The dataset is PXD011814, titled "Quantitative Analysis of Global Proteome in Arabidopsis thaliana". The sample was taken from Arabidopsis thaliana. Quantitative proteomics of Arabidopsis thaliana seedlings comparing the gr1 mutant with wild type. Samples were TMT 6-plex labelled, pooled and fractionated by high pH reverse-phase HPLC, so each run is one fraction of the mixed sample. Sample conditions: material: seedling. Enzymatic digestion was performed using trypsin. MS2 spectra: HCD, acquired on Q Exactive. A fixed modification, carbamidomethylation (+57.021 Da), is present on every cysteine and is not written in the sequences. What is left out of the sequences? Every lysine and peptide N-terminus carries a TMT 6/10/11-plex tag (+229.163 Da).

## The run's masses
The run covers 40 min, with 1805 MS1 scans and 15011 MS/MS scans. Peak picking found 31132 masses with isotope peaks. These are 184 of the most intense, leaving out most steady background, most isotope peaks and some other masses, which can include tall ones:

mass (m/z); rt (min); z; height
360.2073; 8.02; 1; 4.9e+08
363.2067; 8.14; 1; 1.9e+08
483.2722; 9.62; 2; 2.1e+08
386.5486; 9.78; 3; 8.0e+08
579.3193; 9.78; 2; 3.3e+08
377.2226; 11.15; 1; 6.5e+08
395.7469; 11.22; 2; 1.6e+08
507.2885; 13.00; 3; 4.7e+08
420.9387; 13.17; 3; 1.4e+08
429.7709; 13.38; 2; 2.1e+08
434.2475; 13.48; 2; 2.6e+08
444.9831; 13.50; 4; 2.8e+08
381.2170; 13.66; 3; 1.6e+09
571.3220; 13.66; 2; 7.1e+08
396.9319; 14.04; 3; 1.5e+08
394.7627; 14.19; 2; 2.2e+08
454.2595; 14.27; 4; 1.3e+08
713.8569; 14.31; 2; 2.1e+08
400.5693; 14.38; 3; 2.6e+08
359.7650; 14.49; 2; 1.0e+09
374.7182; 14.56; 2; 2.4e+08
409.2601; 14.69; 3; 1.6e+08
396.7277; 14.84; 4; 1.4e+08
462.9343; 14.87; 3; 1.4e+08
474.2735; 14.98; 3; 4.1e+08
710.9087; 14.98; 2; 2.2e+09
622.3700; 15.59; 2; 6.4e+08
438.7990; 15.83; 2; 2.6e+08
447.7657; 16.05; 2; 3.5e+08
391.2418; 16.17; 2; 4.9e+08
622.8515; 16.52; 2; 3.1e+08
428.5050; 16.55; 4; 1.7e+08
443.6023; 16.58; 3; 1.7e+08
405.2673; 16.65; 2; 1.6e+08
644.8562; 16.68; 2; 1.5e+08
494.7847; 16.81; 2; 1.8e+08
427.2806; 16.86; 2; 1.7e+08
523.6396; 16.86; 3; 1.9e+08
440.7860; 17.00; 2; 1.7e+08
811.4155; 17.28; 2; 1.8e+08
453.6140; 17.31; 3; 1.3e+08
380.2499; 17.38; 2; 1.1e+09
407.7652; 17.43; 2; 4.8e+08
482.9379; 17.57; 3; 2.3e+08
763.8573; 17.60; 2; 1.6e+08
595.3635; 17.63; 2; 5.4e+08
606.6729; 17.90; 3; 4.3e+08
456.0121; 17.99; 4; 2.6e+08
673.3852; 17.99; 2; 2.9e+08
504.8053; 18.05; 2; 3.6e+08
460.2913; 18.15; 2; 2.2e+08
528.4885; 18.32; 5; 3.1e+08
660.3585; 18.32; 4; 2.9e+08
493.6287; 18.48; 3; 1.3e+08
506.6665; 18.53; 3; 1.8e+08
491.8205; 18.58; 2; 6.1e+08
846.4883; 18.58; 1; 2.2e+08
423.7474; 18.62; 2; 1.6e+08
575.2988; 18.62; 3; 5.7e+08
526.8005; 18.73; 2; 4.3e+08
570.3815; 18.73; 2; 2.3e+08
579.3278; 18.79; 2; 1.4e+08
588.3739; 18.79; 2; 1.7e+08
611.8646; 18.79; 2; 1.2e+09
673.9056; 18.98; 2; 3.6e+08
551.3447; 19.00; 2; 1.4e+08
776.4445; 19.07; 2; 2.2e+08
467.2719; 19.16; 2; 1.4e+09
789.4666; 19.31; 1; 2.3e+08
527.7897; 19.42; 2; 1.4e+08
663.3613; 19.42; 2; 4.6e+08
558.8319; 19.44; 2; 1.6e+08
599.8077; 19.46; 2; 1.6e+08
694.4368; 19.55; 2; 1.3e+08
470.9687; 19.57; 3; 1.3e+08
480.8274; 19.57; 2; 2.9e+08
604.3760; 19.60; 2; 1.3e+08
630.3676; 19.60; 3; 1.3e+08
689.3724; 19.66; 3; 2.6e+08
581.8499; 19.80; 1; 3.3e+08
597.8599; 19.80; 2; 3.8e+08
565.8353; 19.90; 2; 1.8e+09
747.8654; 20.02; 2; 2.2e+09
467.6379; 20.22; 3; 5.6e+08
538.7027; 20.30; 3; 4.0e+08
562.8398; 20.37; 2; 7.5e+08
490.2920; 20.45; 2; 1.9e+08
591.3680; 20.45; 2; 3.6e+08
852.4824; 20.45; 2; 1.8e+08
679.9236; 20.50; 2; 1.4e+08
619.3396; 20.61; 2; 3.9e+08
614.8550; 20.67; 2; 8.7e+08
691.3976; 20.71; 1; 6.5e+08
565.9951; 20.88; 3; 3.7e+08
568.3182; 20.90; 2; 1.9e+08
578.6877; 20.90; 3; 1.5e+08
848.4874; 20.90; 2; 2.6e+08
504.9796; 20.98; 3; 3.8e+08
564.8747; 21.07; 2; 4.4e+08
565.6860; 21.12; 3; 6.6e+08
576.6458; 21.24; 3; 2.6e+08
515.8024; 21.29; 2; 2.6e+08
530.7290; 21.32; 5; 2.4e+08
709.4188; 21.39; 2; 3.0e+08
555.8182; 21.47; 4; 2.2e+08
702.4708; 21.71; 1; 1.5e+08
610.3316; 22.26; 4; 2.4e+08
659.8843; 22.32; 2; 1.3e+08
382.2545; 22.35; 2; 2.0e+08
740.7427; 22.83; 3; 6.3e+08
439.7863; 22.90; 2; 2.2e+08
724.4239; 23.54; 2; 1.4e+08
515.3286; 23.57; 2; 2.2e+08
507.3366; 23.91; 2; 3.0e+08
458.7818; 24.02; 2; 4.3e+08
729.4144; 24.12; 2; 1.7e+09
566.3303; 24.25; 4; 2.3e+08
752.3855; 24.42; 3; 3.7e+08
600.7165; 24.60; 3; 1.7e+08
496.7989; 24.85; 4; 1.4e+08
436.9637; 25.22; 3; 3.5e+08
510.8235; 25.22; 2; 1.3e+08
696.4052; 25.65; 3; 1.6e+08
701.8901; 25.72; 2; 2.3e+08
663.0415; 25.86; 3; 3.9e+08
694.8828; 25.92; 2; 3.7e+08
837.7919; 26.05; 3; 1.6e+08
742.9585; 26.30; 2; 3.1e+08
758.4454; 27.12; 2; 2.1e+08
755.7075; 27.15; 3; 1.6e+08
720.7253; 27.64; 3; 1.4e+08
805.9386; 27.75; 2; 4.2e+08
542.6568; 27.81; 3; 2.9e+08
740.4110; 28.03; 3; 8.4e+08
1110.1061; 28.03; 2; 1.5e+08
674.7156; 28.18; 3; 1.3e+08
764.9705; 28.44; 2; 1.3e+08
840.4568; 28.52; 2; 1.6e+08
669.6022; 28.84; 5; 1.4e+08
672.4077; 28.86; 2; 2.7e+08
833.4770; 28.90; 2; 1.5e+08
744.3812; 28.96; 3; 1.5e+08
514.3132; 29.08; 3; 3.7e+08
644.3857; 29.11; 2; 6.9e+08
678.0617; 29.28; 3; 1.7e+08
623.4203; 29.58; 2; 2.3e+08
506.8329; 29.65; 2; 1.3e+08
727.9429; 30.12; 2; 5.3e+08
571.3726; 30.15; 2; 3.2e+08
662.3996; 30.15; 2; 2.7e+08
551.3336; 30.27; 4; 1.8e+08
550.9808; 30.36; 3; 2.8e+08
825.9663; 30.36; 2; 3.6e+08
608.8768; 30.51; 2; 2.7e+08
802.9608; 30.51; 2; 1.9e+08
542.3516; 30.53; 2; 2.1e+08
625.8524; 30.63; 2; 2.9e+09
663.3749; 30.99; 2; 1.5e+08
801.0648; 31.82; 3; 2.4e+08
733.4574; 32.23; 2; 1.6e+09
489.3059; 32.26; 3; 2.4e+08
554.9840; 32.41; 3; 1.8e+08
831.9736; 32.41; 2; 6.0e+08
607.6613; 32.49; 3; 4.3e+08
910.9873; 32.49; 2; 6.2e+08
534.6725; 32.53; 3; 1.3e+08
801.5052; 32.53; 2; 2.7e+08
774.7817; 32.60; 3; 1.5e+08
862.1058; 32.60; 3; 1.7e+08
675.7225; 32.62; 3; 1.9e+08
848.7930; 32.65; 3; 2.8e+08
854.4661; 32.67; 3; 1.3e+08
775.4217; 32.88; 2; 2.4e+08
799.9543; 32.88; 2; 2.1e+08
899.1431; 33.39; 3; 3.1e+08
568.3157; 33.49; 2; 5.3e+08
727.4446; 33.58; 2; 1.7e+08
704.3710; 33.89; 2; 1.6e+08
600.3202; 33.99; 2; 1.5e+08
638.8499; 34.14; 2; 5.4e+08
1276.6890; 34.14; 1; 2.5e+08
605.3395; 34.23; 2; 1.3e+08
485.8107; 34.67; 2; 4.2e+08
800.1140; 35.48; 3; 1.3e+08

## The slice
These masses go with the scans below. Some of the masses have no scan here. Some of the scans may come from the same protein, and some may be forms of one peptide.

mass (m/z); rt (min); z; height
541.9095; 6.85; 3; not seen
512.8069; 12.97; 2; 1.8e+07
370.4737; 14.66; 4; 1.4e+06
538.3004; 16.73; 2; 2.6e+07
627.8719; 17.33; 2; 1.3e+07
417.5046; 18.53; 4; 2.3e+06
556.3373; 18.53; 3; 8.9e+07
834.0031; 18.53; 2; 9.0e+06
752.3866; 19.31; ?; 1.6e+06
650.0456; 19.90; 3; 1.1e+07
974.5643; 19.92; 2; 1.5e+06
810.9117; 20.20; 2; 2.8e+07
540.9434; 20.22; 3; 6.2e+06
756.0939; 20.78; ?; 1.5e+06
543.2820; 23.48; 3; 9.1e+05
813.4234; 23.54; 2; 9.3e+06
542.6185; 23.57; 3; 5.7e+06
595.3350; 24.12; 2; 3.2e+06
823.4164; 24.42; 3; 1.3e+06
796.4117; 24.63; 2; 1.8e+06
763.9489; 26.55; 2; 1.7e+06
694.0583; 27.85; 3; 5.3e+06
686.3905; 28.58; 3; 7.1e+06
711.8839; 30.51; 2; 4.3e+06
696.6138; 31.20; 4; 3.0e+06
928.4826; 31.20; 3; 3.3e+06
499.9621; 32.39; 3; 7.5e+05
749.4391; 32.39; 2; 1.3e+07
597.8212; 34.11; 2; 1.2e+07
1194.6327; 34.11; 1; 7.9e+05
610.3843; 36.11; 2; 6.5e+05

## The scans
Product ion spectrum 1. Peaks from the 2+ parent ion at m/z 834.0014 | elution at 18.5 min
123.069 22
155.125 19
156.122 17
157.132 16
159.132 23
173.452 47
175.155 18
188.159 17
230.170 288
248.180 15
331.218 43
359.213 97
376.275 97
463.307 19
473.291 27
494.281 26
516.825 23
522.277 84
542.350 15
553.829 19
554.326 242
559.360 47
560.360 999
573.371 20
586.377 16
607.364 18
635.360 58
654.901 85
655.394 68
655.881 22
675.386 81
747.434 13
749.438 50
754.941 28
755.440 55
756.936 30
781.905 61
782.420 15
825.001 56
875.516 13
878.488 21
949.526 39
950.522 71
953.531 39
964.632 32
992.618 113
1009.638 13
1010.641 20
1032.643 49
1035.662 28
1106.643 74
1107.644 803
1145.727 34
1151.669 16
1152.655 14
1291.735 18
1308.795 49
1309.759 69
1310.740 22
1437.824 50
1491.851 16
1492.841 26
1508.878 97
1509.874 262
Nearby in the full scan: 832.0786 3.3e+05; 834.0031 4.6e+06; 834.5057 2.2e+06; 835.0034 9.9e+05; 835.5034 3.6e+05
Fragment matches: y1 +K (376.275); y2 +S (463.307); y3 +P (560.360); y4 +D (675.386); y5 +K (1032.643); y5 2+ (516.825); y6 +L (1145.727); y6 2+ (573.371); y7 +Y (1308.795); y7 2+ (654.901); b1 +E (359.213); b2 +Y (522.277); b3 +L (635.360); b4 +K (992.618); b5 +D (1107.644); b5 2+ (554.326); b7 +PS (1291.735); y3-H2O (542.350); a1 (331.218); a2 (494.281); a3 (607.364); prec-H2O 2+ (825.001); internal KD (473.291); internal LKD (586.377); internal YLKD (749.438); tag ion (230.170)
Sequence: EYLKDPSK
Match probability: 0.99
Protein: Large ribosomal subunit protein uL10y (RPP0B, Q42112)

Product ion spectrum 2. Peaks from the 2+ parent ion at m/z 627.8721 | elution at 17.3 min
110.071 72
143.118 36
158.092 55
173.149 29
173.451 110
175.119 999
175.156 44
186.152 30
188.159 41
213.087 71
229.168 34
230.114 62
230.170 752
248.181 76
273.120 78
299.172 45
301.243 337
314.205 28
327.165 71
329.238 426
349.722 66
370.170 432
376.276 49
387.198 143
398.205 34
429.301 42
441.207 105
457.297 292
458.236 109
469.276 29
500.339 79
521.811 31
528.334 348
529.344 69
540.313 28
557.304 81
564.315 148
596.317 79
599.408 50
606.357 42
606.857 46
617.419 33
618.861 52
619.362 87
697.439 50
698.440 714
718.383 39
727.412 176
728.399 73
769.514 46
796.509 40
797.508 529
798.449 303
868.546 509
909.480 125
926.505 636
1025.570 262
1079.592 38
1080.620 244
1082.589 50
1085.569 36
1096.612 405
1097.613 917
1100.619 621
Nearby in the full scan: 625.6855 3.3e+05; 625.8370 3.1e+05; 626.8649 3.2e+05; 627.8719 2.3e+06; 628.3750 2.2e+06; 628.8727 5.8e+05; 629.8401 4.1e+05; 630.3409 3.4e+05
Fragment matches: y1 +R (175.119); y3 +PD (387.198); y4 +A (458.236); y5 +V (557.304); y7 +VA (727.412); y8 +A (798.449); y9 +Q (926.505); b1 +V (329.238); b2 +Q (457.297); b3 +A (528.334); b5 +VA (698.440); b6 +V (797.508); b7 +A (868.546); b9 +PD (1080.620); y1-NH3 (158.092); y2-NH3 (273.120); y3-NH3 (370.170); y4-NH3 (441.207); y9-NH3 (909.480); a1 (301.243); a2 (429.301); a3 (500.339); a6 (769.514); prec-H2O 2+ (618.861); prec-NH3 2+ (619.362); internal PD (213.087); internal QAV (299.172); tag ion (230.170)
Sequence: VQAVAVAPDR
Match probability: 0.99
Protein: Metal-dependent protein hydrolase (MJC20.7, F4K000)

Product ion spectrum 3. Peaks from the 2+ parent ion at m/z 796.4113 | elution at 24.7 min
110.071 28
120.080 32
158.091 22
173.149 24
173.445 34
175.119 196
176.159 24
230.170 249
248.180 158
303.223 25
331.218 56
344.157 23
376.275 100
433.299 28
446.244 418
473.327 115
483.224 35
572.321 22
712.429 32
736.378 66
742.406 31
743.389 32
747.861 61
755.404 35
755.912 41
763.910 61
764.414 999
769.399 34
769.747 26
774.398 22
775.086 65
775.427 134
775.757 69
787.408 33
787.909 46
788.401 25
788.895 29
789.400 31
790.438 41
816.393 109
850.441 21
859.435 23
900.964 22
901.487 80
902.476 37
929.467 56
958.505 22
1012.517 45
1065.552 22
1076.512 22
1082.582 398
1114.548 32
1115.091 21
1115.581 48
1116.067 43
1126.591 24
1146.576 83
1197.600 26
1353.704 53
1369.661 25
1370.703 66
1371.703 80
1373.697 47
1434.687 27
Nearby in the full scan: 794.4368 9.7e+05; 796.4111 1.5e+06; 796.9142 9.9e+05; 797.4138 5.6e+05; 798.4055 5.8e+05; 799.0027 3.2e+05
Fragment matches: y1 +R (175.119); y10 (1146.576); b1 +T (331.218); b2 +D (446.244); b6 (816.393); b8 +IM(ox) (1076.512); y1-NH3 (158.091); y10-CH4SO (1082.582); b8-CH4SO (1012.517); b11-CH4SO (1353.704); a1 (303.223); a6 (788.401); prec-CH4SO 2+ (764.414); prec-H2O 2+ (787.408); tag ion (230.170); prec-H2O 2+ 13C (787.909)
Sequence: TDPSGEIM(ox)ILDR
Match probability: 0.65
Not ruled out: something else 0.35
Protein: Metal-dependent protein hydrolase (MJC20.7, F4K000), if the peptide is right

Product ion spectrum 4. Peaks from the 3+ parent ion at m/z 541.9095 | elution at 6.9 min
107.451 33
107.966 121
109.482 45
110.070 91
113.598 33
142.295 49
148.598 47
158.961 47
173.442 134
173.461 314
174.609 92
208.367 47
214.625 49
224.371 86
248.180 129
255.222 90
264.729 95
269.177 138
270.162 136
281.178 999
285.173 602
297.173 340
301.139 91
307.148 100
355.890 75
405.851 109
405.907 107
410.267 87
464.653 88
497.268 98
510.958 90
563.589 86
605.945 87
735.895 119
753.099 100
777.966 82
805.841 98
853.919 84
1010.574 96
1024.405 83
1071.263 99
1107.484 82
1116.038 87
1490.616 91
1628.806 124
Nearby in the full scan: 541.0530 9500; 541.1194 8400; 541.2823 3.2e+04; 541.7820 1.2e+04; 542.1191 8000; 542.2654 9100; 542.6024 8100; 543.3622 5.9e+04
Fragment matches: no assignments
Sequence: no peptide assigned

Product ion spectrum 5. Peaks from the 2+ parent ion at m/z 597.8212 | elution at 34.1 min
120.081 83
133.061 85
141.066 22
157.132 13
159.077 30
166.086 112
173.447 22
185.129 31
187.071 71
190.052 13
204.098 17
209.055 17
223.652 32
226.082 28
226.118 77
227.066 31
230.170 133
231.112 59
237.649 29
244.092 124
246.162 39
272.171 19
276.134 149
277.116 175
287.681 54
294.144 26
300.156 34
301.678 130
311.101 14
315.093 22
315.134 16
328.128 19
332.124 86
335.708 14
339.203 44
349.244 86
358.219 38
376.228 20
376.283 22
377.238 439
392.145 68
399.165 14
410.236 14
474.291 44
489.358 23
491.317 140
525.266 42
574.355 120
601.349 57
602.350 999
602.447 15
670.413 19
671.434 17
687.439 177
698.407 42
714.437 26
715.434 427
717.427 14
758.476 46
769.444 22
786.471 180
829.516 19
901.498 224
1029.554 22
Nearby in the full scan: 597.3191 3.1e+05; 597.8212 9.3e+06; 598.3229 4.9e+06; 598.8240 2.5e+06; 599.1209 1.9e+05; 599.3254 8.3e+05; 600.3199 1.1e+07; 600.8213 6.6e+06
Fragment matches: y1 +F (166.086); y2 +Q (294.144); b1 +F (377.238); b2 +P (474.291); b3 +Q (602.350); b4 +L (715.434); b5 +A (786.471); b6 +D (901.498); b7 +Q (1029.554); y2-H2O (276.134); y2-NH3 (277.116); y3-NH3 (392.145); b4-NH3 (698.407); b5-NH3 (769.444); a1 (349.244); a3 (574.355); a4 (687.439); a5 (758.476); internal LA-CO (157.132); internal AD-CO (159.077); internal LA (185.129); internal AD (187.071); internal PQ (226.118); internal DQ (244.092); internal LAD (300.156); internal PQL (339.203); internal PQLA (410.236); internal PQLAD (525.266); immonium F (120.081); tag ion (230.170)
Sequence: FPQLADQF
Match probability: 0.99
Protein: Nuclear transport factor 2 domain-containing protein (At1g71480, A0A654EN51)

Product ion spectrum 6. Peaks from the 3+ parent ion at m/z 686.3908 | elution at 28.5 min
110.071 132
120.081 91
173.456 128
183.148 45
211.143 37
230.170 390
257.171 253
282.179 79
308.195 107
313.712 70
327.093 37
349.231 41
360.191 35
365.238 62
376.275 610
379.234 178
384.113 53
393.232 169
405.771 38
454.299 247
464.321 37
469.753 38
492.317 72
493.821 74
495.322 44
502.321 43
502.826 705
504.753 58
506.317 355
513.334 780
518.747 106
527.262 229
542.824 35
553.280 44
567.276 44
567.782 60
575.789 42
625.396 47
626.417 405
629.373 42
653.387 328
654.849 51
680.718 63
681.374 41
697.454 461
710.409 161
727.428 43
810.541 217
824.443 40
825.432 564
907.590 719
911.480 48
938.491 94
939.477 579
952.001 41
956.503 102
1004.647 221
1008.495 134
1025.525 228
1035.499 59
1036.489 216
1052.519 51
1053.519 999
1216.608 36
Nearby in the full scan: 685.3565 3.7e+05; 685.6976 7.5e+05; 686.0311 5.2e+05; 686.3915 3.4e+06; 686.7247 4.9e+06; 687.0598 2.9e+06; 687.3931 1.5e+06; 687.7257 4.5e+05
Fragment matches: y1 +K (376.275); y2 +H (513.334); y2 2+ (257.171); y3 +L (626.417); y3 2+ (313.712); y4 +A (697.454); y4 2+ (349.231); y5 +L (810.541); y5 2+ (405.771); y6 +P (907.590); y6 2+ (454.299); y7 +P (1004.647); y7 2+ (502.826); b1 +Y (393.232); b2 +L (506.317); b3 +F (653.387); b4 +G (710.409); b5 +D (825.432); b6 +N (939.477); b7 +N (1053.519); y2-H2O (495.322); b7-H2O (1035.499); b7-NH3 (1036.489); a1 (365.238); a3 (625.396); a6 (911.480); a7 (1025.525); prec-NH3 3+ (680.718); internal PL-CO (183.148); internal PL (211.143); internal PLA (282.179); internal PPL (308.195); internal PPLA (379.234); internal PPLAL (492.317); internal PPLALH (629.373); immonium H (110.071); immonium F (120.081); tag ion (230.170)
Sequence: YLFGDNNPPLALHK
Match probability: 0.99
Protein: Phosphoinositide phospholipase C 2 (PLC2, Q39033)

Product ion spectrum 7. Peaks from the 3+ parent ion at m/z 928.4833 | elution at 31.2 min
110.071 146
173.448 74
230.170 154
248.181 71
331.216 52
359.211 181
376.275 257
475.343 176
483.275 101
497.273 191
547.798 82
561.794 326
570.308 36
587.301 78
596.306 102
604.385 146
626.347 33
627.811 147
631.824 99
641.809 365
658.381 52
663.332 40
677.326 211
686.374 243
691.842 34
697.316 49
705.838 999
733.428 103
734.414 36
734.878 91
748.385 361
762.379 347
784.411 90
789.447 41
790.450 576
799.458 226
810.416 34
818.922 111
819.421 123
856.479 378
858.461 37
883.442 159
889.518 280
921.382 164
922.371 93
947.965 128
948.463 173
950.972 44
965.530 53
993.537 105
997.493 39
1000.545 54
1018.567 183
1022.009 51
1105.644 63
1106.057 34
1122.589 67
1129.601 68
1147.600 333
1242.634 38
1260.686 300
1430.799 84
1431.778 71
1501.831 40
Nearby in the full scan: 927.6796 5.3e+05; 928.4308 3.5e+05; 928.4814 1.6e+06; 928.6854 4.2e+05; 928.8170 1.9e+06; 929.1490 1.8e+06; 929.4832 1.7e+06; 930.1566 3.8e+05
Fragment matches: y1 +K (376.275); y2 +V (475.343); y3 +E (604.385); y4 +E (733.428); y5 +G (790.450); y6 +V (889.518); y7 +E (1018.567); y8 +E (1147.600); y9 +I (1260.686); y11 +GI (1430.799); y12 +A (1501.831); b1 +E (359.211); b3 +PM (587.301); b4 +V (686.374); b5 +I (799.458); b6 +G (856.479); b7 +H (993.537); b7 2+ (497.273); b8 +E (1122.589); b8 2+ (561.794); b9 2+ +C (641.809); b10 2+ +A (677.326); b11 2+ +G (705.838); b12 2+ +I (762.379); b13 2+ +I (818.922); b14 2+ +E (883.442); b15 2+ +E (947.965); b16 2+ +V (997.493); y7-H2O (1000.545); y8-H2O (1129.601); a1 (331.216); a4 (658.381); immonium H (110.071); tag ion (230.170); b13 2+ 13C (819.421); b15 2+ 13C (948.463)
Sequence: EPMVIGHECAGIIEEVGEEVK
Match probability: 0.99
Protein: Sorbitol dehydrogenase (SDH, Q9FJ95)

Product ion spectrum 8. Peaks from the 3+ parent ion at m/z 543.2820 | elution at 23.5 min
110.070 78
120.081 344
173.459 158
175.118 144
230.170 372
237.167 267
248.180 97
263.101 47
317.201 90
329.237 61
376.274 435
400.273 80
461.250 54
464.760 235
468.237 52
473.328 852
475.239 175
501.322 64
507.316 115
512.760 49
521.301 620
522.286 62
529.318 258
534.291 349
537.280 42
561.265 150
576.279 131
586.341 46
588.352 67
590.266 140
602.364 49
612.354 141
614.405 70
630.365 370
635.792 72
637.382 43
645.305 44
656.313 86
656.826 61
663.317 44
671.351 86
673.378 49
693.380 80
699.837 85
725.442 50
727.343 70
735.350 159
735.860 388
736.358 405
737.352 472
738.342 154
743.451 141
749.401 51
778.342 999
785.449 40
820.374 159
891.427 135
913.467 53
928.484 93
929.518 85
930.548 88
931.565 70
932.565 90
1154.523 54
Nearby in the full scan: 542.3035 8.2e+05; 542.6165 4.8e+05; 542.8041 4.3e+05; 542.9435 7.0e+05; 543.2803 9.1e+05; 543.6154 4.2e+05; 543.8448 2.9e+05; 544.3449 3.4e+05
Fragment matches: y1 +K (376.274); y2 +P (473.328); y2 2+ (237.167); y3 +D (588.352); b1 +S (317.201); b3 +GS (461.250); b4 +D (576.279); b5 +S (663.317); b6 +D (778.342); b7 +I (891.427); b5-H2O (645.305); immonium F (120.081); tag ion (230.170)
Sequence: SGSDSDIFDPK at M+2
Match probability: 0.90
Protein: Phosphoinositide phospholipase C 2 (PLC2, Q39033)

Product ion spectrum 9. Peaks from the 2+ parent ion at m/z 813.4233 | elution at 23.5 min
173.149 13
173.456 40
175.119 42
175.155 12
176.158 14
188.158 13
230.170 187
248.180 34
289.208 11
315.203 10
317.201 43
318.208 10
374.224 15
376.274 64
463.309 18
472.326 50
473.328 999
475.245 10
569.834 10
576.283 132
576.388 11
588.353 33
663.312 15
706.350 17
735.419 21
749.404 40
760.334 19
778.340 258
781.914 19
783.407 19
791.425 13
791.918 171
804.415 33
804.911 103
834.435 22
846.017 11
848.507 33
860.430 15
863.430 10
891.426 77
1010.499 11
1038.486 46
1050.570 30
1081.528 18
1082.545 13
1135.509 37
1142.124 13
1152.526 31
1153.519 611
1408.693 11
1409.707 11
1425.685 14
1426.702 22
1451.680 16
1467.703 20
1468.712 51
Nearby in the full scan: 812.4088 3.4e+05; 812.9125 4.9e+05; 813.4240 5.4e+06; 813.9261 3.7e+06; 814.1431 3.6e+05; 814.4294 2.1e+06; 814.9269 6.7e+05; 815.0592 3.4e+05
Fragment matches: y1 +K (376.274); y2 +P (473.328); y3 +D (588.353); y4 +F (735.419); y5 +I (848.507); y7 +SD (1050.570); b1 +S (317.201); b2 +G (374.224); b4 +SD (576.283); b5 +S (663.312); b6 +D (778.340); b7 +I (891.426); b8 +F (1038.486); b9 +D (1153.519); b6-H2O (760.334); b9-H2O (1135.509); a1 (289.208); a7 (863.430); a8 (1010.499); prec-H2O 2+ (804.415); prec-NH3 2+ (804.911); tag ion (230.170)
Sequence: SGSDSDIFDPK
Match probability: 0.99
Protein: Phosphoinositide phospholipase C 2 (PLC2, Q39033)

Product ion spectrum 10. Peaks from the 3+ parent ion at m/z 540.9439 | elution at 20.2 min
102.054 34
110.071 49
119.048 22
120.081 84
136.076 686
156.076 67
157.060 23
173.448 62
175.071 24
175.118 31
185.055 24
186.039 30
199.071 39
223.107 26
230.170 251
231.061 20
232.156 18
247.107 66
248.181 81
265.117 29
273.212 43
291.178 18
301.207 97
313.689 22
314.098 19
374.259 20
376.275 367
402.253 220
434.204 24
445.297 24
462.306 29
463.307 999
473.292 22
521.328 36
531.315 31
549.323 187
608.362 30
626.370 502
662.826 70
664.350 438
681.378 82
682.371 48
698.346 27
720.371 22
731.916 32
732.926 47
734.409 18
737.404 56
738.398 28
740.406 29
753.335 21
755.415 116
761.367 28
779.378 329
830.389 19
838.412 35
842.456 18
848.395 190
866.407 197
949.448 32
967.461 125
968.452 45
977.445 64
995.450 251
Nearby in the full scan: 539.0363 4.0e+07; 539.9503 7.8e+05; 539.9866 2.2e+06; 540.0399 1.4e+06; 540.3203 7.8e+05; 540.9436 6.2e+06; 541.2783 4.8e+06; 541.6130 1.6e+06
Fragment matches: y1 +K (376.275); y2 +S (463.307); y2 2+ (232.156); y3 +Y (626.370); y3 2+ (313.689); y4 +E (755.415); b1 +A (301.207); b2 +T (402.253); b3 +F (549.323); b4 +D (664.350); b5 +N(deam) (779.378); b6 +S (866.407); b7 +E (995.450); y2-H2O (445.297); y3-H2O (608.362); y4-H2O (737.404); b3-H2O (531.315); b5-H2O (761.367); b6-H2O (848.395); b7-H2O (977.445); a1 (273.212); a2 (374.259); a3 (521.328); a6 (838.412); a7 (967.461); internal DN(deam) (231.061); immonium E (102.054); immonium F (120.081); immonium Y (136.076); tag ion (230.170)
Sequence: ATFDN(deam)SEYSK
Match probability: 0.99
Protein: Sedoheptulose-1,7-bisphosphatase, chloroplastic (At3g55800, P46283)

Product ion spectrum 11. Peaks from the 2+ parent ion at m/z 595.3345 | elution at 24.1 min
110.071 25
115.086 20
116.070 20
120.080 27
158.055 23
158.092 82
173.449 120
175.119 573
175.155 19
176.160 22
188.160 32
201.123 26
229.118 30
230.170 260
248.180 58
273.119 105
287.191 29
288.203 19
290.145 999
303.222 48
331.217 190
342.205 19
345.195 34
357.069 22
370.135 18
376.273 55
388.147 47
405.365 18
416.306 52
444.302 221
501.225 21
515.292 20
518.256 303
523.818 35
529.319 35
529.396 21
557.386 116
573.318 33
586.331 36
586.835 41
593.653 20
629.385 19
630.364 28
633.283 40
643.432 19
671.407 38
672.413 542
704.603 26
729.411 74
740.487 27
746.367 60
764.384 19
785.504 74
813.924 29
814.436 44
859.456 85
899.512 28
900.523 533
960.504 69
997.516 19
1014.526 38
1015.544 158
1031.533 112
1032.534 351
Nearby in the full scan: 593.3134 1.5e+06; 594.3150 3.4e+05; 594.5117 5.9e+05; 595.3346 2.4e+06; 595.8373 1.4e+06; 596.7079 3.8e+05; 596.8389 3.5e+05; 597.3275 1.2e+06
Fragment matches: y1 +R (175.119); y2 +D (290.145); y4 +LD (518.256); y5 +N(deam) (633.283); y6 +I (746.367); y7 +I (859.456); b1 +T (331.217); b2 +I (444.302); b3 +I (557.386); b4 +N(deam) (672.413); b6 +LD (900.523); b7 +D (1015.544); y1-NH3 (158.092); y2-NH3 (273.119); y3-NH3 (388.147); y4-NH3 (501.225); a1 (303.222); a2 (416.306); a3 (529.396); prec-H2O 2+ (586.331); internal IN(deam)-CO (201.123); internal IN(deam) (229.118); internal IIN(deam) (342.205); tag ion (230.170); prec-H2O 2+ 13C (586.835)
Sequence: TIIN(deam)LDDR
Match probability: 0.99
Protein: Sedoheptulose-1,7-bisphosphatase, chloroplastic (At3g55800, P46283)

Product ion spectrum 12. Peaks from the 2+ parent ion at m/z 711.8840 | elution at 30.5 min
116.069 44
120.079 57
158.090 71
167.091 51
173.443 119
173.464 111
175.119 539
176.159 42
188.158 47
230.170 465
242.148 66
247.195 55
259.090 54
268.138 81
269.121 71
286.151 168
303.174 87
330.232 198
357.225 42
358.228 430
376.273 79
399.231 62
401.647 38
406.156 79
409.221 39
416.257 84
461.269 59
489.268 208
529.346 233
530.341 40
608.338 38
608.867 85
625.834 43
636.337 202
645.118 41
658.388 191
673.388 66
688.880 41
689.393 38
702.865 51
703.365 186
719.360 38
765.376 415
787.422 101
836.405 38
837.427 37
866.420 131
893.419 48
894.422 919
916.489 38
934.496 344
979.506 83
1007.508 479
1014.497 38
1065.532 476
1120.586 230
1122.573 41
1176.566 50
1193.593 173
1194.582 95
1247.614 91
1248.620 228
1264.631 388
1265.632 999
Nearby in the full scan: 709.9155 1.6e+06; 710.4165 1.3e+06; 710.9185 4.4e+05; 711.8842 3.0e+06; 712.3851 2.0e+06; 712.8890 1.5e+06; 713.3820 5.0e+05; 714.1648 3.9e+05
Fragment matches: y1 +R (175.119); y2 +Q (303.174); y3 +L (416.257); y4 +I (529.346); y5 +E (658.388); y6 +E (787.422); y7 +F (934.496); y8 +M (1065.532); b1 +Q (358.228); b2 +M (489.268); b3 +F (636.337); b4 +E (765.376); b5 +E (894.422); b6 +I (1007.508); b7 +L (1120.586); y1-NH3 (158.090); y2-NH3 (286.151); y3-NH3 (399.231); y7-H2O (916.489); a1 (330.232); a2 (461.269); a3 (608.338); a5 (866.420); a6 (979.506); prec-NH3 2+ (703.365); internal LQ (242.148); internal EE (259.090); immonium F (120.079); tag ion (230.170)
Sequence: QMFEEILQR
Match probability: 0.99
Protein: protein SLOW GREEN 1, chloroplastic (SG1, Q9LS48)

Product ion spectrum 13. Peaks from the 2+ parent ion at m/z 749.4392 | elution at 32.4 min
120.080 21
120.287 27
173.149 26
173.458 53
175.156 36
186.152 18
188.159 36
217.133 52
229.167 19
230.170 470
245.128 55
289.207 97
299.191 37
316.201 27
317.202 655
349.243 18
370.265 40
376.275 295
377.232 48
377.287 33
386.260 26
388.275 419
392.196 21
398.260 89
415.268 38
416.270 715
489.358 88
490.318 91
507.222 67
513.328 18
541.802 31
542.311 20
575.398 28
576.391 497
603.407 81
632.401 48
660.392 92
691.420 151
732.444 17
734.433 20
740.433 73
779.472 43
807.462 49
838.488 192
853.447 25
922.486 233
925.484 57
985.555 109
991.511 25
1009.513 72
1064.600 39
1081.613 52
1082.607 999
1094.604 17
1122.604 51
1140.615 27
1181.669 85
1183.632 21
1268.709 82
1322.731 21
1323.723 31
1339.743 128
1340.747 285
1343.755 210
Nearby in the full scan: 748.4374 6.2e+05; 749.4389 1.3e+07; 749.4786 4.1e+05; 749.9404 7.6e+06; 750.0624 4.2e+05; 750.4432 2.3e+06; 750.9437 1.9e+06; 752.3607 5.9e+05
Fragment matches: y1 +K (376.275); y2 +L (489.358); y3 +S (576.391); y4 +D (691.420); y5 +F (838.488); y6 +F (985.555); y7 +P (1082.607); y7 2+ (541.802); y8 +V (1181.669); b1 +S (317.202); b2 +V (416.270); b3 +P (513.328); b4 +F (660.392); b5 +F (807.462); b6 +D (922.486); b7 +S (1009.513); b8 +L (1122.604); y7-H2O (1064.600); b2-H2O (398.260); b7-H2O (991.511); a1 (289.207); a2 (388.275); a4 (632.401); a8 (1094.604); prec-H2O 2+ (740.433); internal PF-CO (217.133); internal PF (245.128); internal PFF (392.196); internal PFFD (507.222); immonium F (120.080); tag ion (230.170)
Sequence: SVPFFDSLK
Match probability: 0.99
Protein: Probable UDP-arabinopyranose mutase 5 (RGP5, Q9FFD2)

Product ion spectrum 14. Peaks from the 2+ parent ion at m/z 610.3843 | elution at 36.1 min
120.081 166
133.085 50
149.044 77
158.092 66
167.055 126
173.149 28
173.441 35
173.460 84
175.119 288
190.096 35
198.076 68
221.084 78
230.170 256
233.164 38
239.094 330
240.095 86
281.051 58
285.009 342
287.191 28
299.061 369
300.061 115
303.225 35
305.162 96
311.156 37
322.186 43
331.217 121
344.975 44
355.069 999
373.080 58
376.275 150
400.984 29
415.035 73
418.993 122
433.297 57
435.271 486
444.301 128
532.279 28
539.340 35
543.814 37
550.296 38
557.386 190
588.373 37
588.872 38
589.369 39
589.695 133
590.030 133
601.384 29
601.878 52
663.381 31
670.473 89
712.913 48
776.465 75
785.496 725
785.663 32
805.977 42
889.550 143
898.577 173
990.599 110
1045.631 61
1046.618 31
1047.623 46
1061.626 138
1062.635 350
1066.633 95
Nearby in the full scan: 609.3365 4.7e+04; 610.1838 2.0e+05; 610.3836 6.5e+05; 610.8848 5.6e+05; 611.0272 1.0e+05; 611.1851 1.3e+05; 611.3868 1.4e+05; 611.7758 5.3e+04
Fragment matches: y1 +R (175.119); y2 +F (322.186); y3 +L (435.271); y4 +D (550.296); y5 +L (663.381); y6 +L (776.465); y7 +L (889.550); b1 +T (331.217); b2 +L (444.301); b3 +L (557.386); b4 +L (670.473); b5 +D (785.496); b6 +L (898.577); y1-NH3 (158.092); y2-NH3 (305.162); a1 (303.225); prec-H2O 2+ (601.384); immonium F (120.081); tag ion (230.170)
Sequence: TLLLDLFR
Match probability: 0.99
Protein: E3 ubiquitin-protein ligase listerin (At5g58410, Q9FGI1)

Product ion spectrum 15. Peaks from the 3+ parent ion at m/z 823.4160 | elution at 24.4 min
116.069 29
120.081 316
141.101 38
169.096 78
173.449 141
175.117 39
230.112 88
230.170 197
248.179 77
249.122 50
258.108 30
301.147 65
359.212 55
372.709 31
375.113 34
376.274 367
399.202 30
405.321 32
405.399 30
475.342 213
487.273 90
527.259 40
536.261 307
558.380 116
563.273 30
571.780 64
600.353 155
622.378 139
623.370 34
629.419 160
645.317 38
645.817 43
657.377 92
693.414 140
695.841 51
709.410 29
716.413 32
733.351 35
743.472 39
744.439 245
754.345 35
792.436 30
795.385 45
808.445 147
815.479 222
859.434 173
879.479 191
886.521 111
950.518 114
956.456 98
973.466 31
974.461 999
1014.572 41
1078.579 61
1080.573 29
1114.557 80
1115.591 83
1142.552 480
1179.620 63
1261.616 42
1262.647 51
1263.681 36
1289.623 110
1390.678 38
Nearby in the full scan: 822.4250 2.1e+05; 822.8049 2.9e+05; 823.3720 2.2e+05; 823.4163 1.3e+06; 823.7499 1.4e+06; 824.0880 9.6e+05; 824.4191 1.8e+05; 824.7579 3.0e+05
Fragment matches: y1 +K (376.274); y2 +V (475.342); y3 +M(ox) (622.378); y4 +A (693.414); y5 +D (808.445); y6 +A (879.479); y7 +A (950.518); y8 +Q (1078.579); y9 +T (1179.620); b1 +E (359.212); b2 +Q (487.273); b3 +L (600.353); b4 +G (657.377); b6 +SD (859.434); b7 +D (974.461); b9 +PA (1142.552); b10 +F (1289.623); b11 +T (1390.678); y3-CH4SO (558.380); y4-CH4SO (629.419); y5-CH4SO (744.439); y6-CH4SO (815.479); y7-CH4SO (886.521); y8-CH4SO (1014.572); b7-H2O (956.456); a9 (1114.557); a10 (1261.616); internal PA-CO (141.101); internal PA (169.096); internal TQ (230.112); internal FT (249.122); internal AAD (258.108); internal GSDD (375.113); immonium F (120.081); tag ion (230.170)
Sequence: EQLGSDDPAFTQAADAM(ox)VK
Match probability: 0.99
Protein: Probable UDP-arabinopyranose mutase 5 (RGP5, Q9FFD2)

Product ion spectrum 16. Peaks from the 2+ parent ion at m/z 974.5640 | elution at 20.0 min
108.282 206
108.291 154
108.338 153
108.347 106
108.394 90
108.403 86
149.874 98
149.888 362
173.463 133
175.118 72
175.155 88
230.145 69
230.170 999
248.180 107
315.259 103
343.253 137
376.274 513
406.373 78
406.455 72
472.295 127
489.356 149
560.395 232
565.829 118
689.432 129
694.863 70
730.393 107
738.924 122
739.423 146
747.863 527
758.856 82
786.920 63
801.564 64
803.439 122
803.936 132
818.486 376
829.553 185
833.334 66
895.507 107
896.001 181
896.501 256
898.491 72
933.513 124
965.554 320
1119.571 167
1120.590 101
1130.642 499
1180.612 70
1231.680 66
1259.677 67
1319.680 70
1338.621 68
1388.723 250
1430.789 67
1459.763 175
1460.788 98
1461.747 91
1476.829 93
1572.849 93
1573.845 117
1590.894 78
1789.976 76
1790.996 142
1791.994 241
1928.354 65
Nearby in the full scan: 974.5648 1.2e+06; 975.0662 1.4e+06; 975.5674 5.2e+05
Fragment matches: y1 +K (376.274); y2 +L (489.356); y3 +A (560.395); y4 +E (689.432); y5 +E (818.486); y6 +D (933.513); y8 +GE (1119.571); y9 +K (1476.829); y9 2+ (738.924); y10 2+ +E (803.439); b1 +L (343.253); b2 +E (472.295); b3 +K (829.553); b6 +GED (1130.642); b6 2+ (565.829); b7 +E (1259.677); b8 +E (1388.723); b8 2+ (694.863); b9 +A (1459.763); b9 2+ (730.393); b10 +L (1572.849); b10 2+ (786.920); a1 (315.259); a3 (801.564); prec-H2O 2+ (965.554); tag ion (230.170); y9 2+ 13C (739.423); y10 2+ 13C (803.936); b10 13C (1573.845)
Sequence: LEKGEDEEALK
Match probability: 0.99
Protein: protein SLOW GREEN 1, chloroplastic (SG1, Q9LS48)

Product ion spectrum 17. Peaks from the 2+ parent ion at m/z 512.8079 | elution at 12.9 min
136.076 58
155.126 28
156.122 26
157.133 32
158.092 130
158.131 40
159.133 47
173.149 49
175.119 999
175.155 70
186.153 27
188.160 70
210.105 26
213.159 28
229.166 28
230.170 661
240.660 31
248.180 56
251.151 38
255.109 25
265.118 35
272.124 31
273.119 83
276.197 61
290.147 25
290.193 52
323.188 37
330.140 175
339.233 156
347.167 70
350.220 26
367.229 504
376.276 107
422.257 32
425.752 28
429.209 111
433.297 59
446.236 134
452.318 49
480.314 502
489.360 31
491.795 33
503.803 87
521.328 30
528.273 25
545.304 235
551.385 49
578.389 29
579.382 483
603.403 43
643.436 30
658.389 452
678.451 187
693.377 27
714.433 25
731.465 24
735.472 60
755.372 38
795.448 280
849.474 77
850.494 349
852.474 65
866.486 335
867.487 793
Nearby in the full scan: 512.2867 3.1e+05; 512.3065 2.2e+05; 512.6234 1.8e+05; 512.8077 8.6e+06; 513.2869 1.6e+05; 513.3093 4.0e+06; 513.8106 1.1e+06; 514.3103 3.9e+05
Fragment matches: y1 +R (175.119); y2 +D (290.147); y3 +G (347.167); y4 +V (446.236); y5 +V (545.304); y6 +L (658.389); b1 +H (367.229); b2 +L (480.314); b3 +V (579.382); b4 +V (678.451); b5 +G (735.472); b6 +D (850.494); b6 2+ (425.752); y1-NH3 (158.092); y2-NH3 (273.119); y3-NH3 (330.140); y4-NH3 (429.209); y5-NH3 (528.273); a1 (339.233); a2 (452.318); a3 (551.385); prec-H2O 2+ (503.803); internal LV (213.159); internal VGD (272.124); tag ion (230.170)
Sequence: HLVVGDR
Match probability: 0.99
Protein: Sorbitol dehydrogenase (SDH, Q9FJ95)

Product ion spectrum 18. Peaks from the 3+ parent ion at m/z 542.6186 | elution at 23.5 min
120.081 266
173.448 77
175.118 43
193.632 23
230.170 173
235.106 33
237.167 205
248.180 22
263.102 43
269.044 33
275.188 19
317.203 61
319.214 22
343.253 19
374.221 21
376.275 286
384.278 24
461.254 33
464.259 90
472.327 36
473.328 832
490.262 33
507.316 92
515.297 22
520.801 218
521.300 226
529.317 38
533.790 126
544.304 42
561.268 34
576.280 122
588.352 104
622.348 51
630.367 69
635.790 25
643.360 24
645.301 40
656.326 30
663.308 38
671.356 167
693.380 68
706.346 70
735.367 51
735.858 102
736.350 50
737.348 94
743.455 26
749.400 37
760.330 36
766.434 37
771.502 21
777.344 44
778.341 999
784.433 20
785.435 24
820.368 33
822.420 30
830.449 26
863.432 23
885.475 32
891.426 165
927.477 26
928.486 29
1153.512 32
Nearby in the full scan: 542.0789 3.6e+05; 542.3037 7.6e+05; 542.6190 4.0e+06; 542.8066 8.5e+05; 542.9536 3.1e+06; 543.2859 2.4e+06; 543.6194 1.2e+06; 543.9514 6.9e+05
Same neutral mass as scan 9, at another charge and at about the same time. Shared peaks include that scan's b4, b5, b6, b7, b9, y1, y2 and y3.
Fragment matches: y1 +K (376.275); y2 +P (473.328); y2 2+ (237.167); y3 +D (588.352); b1 +S (317.203); b2 +G (374.221); b3 +S (461.254); b4 +D (576.280); b5 +S (663.308); b6 +D (778.341); b7 +I (891.426); b9 +FD (1153.512); b5-H2O (645.301); b6-H2O (760.330); a7 (863.432); internal FD-CO (235.106); internal FD (263.102); immonium F (120.081); tag ion (230.170)
Sequence: SGSDSDIFDPK
Match probability: 0.99
Protein: Phosphoinositide phospholipase C 2 (PLC2, Q39033)

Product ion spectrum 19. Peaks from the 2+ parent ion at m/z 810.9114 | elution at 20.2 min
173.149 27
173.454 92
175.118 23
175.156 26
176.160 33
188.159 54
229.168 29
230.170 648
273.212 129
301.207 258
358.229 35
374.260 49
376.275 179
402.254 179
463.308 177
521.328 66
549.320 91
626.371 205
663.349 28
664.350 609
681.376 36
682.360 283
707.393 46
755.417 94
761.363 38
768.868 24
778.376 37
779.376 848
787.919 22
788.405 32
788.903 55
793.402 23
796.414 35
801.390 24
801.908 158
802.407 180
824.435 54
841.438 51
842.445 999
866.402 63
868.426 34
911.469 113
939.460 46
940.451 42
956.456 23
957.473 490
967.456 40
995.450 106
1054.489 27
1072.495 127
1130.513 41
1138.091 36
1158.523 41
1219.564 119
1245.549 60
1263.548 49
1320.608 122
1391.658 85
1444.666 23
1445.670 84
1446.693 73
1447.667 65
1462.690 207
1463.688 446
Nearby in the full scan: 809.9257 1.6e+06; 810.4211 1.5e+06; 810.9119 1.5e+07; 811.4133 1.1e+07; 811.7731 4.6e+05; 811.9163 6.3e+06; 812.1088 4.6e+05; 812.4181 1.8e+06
Same neutral mass as scan 10, at another charge and at about the same time. Shared peaks include scan 10's b4, b5, b6, b7, y1, y2, y3 and y4.
Fragment matches: y1 +K (376.275); y2 +S (463.308); y3 +Y (626.371); y4 +E (755.417); y5 +S (842.445); y6 +N(deam) (957.473); y7 +D (1072.495); y8 +F (1219.564); y9 +T (1320.608); b1 +A (301.207); b2 +T (402.254); b3 +F (549.320); b4 +D (664.350); b5 +N(deam) (779.376); b6 +S (866.402); b7 +E (995.450); b8 +Y (1158.523); b9 +S (1245.549); y5-H2O (824.435); y6-H2O (939.460); y6-NH3 (940.451); y7-H2O (1054.489); b5-H2O (761.363); a1 (273.212); a2 (374.260); a3 (521.328); a7 (967.456); a8 (1130.513); prec-H2O 2+ (801.908); tag ion (230.170); prec-H2O 2+ 13C (802.407)
Sequence: ATFDN(deam)SEYSK
Match probability: 0.99
Protein: Sedoheptulose-1,7-bisphosphatase, chloroplastic (At3g55800, P46283)

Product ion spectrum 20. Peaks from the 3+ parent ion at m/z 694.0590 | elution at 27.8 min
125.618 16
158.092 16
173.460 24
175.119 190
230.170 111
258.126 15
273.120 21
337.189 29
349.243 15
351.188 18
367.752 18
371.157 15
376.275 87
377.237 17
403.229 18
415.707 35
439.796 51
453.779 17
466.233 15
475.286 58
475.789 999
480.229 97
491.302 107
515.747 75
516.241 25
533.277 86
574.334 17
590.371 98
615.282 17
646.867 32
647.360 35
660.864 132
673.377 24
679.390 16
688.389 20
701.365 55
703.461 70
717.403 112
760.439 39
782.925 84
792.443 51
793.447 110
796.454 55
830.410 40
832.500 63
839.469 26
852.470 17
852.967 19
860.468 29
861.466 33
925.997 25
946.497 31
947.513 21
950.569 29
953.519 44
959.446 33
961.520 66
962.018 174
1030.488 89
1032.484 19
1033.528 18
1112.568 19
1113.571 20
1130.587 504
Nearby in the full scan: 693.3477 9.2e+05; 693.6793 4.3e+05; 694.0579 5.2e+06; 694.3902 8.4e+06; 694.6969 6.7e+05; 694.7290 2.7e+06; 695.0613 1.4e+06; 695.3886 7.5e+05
Fragment matches: y1 +R (175.119); y3 +LD (403.229); y5 +MI (647.360); y6 +I (760.439); y8 +GE (946.497); y9 +S (1033.528); y10 +P (1130.587); y13 2+ +KTD (852.470); b1 +F (377.237); b2 2+ +K (367.752); b4 +TD (950.569); b4 2+ (475.789); b8 2+ (660.864); b9 2+ +I (717.403); b10 2+ +M (782.925); b11 2+ +I (839.469); b13 2+ +LD (953.519); y1-NH3 (158.092); y2-NH3 (273.120); y10-H2O (1112.568); y10-NH3 (1113.571); a1 (349.243); internal PSGE (371.157); internal PSGEIM (615.282); tag ion (230.170); y13 2+ 13C (852.967)
Sequence: FKTDPSGEIMILDR
Match probability: 0.90
Protein: Metal-dependent protein hydrolase (MJC20.7, F4K000)

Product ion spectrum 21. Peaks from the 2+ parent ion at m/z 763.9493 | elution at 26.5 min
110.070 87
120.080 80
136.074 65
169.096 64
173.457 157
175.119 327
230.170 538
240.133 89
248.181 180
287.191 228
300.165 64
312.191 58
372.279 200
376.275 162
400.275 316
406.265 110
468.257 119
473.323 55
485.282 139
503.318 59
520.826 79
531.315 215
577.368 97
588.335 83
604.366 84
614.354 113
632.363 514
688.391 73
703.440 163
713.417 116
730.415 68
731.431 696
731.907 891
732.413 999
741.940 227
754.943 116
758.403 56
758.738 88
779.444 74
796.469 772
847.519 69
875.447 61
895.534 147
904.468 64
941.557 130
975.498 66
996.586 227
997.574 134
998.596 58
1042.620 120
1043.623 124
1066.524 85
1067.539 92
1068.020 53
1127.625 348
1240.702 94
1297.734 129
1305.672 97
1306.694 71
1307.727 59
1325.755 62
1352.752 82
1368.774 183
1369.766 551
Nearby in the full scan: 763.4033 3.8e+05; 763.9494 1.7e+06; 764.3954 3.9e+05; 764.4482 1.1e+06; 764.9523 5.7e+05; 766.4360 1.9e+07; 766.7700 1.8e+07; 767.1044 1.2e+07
Fragment matches: y1 +R (175.119); y5 (485.282); y8 +PLT (796.469); y9 +V (895.534); y10 +T (996.586); y11 +M (1127.625); y12 +I (1240.702); b1 +G (287.191); b2 +I (400.275); b3 +M (531.315); b4 +T (632.363); b5 +V (731.431); b8 +PLT (1042.620); y3-NH3 (300.165); y5-NH3 (468.257); y8-NH3 (779.444); b4-H2O (614.354); b5-H2O (713.417); a2 (372.279); a3 (503.318); a4 (604.366); a5 (703.440); prec-H2O 2+ (754.943); internal PA (169.096); internal PAA (240.133); internal PLT (312.191); tag ion (230.170); b8 13C (1043.623)
Sequence: GIMTVPLTPAAAR
Match probability: 0.99
Protein: Sorbitol dehydrogenase (SDH, Q9FJ95)

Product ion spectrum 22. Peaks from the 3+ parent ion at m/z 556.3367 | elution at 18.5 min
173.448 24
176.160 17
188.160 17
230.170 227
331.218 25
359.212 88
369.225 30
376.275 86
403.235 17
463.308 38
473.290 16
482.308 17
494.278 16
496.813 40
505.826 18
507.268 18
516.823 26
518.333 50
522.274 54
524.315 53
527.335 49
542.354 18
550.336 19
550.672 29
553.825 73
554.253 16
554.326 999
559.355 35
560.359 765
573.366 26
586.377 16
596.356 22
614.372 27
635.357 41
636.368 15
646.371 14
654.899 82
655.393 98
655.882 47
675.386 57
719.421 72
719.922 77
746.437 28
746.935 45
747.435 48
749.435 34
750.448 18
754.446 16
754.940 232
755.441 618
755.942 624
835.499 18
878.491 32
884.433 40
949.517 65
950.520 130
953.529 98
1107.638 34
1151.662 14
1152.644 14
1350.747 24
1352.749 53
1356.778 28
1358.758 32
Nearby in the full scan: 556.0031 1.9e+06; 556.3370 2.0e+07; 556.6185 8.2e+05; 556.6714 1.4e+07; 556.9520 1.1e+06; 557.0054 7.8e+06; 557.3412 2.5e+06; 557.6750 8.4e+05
The same neutral mass as scan 1, in a different charge state and at about the same time. Recurring here: that scan's b5 2+, y1, y2, y3, y4, y5 2+, y6 2+ and y7 2+.
Fragment matches: y1 +K (376.275); y2 +S (463.308); y3 +P (560.359); y4 +D (675.386); y5 2+ +K (516.823); y6 2+ +L (573.366); y7 2+ +Y (654.899); b1 +E (359.212); b2 +Y (522.274); b3 +L (635.357); b4 2+ +K (496.813); b5 +D (1107.638); b5 2+ (554.326); b7 2+ +PS (646.371); y3-H2O (542.354); a1 (331.218); a2 (494.278); prec-H2O 3+ (550.336); internal KD (473.290); internal LKD (586.377); internal YLKD (749.435); tag ion (230.170); prec-H2O 3+ 13C (550.672)
Sequence: EYLKDPSK
Match probability: 0.99
Protein: Large ribosomal subunit protein uL10y (RPP0B, Q42112)

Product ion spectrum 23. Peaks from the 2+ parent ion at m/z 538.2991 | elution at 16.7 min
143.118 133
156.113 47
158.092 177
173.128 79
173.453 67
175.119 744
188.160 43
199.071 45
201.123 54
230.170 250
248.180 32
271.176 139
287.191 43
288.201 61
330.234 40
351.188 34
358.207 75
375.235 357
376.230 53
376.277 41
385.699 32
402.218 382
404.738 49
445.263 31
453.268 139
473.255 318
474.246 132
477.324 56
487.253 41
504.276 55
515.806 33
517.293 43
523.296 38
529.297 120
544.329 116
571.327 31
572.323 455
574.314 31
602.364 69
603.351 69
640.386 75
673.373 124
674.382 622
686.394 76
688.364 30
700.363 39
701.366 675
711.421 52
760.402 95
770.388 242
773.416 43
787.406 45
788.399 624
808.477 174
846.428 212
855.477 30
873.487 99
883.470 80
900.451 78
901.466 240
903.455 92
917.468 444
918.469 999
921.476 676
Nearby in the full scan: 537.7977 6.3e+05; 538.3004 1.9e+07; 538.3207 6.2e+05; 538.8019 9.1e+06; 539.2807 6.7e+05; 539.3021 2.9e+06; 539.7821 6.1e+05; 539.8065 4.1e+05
Fragment matches: y1 +R (175.119); y2 +L (288.201); y3 +S (375.235); y4 +E (504.276); y5 +V (603.351); y6 +A (674.382); b1 +G (287.191); b2 +D (402.218); b3 +A (473.255); b4 +V (572.323); b5 +E (701.366); b6 +S (788.399); y1-NH3 (158.092); y2-NH3 (271.176); y3-NH3 (358.207); y4-NH3 (487.253); b6-H2O (770.388); b7-H2O (883.470); a3 (445.263); a4 (544.329); a5 (673.373); a6 (760.402); prec-H2O 2+ (529.297); internal SL-CO (173.128); internal SL (201.123); tag ion (230.170)
Sequence: GDAVESLR
Match probability: 0.99
Protein: Probable UDP-arabinopyranose mutase 5 (RGP5, Q9FFD2)

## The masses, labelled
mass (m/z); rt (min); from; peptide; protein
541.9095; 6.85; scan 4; unknown; -
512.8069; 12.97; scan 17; HLVVGDR; SDH
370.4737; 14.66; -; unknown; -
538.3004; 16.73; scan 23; GDAVESLR; RGP5
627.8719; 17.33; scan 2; VQAVAVAPDR; MJC20.7
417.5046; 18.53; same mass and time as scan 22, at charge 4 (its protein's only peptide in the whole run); EYLKDPSK; RPP0B (rests on one peptide)
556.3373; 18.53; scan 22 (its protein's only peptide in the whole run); EYLKDPSK; RPP0B (rests on one peptide)
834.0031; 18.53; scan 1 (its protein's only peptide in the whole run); EYLKDPSK; RPP0B (rests on one peptide)
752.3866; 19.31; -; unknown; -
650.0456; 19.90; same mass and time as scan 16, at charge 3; LEKGEDEEALK; SG1
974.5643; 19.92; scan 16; LEKGEDEEALK; SG1
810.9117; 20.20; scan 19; ATFDN(deam)SEYSK; At3g55800
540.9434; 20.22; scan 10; ATFDN(deam)SEYSK; At3g55800
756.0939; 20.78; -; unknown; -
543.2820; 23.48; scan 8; SGSDSDIFDPK at M+2; PLC2
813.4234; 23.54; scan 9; SGSDSDIFDPK; PLC2
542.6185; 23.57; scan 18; SGSDSDIFDPK; PLC2
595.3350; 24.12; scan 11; TIIN(deam)LDDR; At3g55800
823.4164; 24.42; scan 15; EQLGSDDPAFTQAADAM(ox)VK; RGP5
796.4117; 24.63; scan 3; TDPSGEIM(ox)ILDR (uncertain); MJC20.7, if the peptide is right
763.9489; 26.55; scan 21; GIMTVPLTPAAAR; SDH
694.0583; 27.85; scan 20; FKTDPSGEIMILDR; MJC20.7
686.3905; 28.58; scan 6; YLFGDNNPPLALHK; PLC2
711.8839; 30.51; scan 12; QMFEEILQR; SG1
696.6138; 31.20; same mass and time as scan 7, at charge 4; EPMVIGHECAGIIEEVGEEVK; SDH
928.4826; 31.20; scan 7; EPMVIGHECAGIIEEVGEEVK; SDH
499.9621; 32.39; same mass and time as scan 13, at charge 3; SVPFFDSLK; RGP5
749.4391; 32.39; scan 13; SVPFFDSLK; RGP5
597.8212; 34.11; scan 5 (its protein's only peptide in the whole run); FPQLADQF; Nuclear transport factor 2 domain-containing protein (A0A654EN51) (rests on one peptide)
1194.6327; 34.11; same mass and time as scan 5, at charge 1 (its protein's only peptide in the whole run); FPQLADQF; Nuclear transport factor 2 domain-containing protein (A0A654EN51) (rests on one peptide)
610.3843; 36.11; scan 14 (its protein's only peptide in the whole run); TLLLDLFR; At5g58410 (rests on one peptide)

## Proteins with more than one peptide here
- Scans 2 and 20: 2 peptides of Metal-dependent protein hydrolase (MJC20.7, F4K000). These scans cover residues 259-272 and 308-317 of its 373 residues. Scan 3 may belong here too.
- Scans 6, 8, 9 and 18: 2 peptides of Phosphoinositide phospholipase C 2 (PLC2, Q39033). These scans cover residues 87-100 and 435-445 of its 581 residues.
- Scans 7, 17 and 21: 3 peptides of Sorbitol dehydrogenase (SDH, Q9FJ95). These scans cover residues 73-100 and 289-301 of its 364 residues.
- Scans 10, 11 and 19: 2 peptides of Sedoheptulose-1,7-bisphosphatase, chloroplastic (At3g55800, P46283). These scans cover residues 268-277 and 353-360 of its 393 residues.
- Scans 12 and 16: 2 peptides of protein SLOW GREEN 1, chloroplastic (SG1, Q9LS48). These scans cover residues 129-139 and 173-181 of its 316 residues.
- Scans 13, 15 and 23: 3 peptides of Probable UDP-arabinopyranose mutase 5 (RGP5, Q9FFD2). These scans cover residues 270-277, 289-297 and 318-336 of its 348 residues.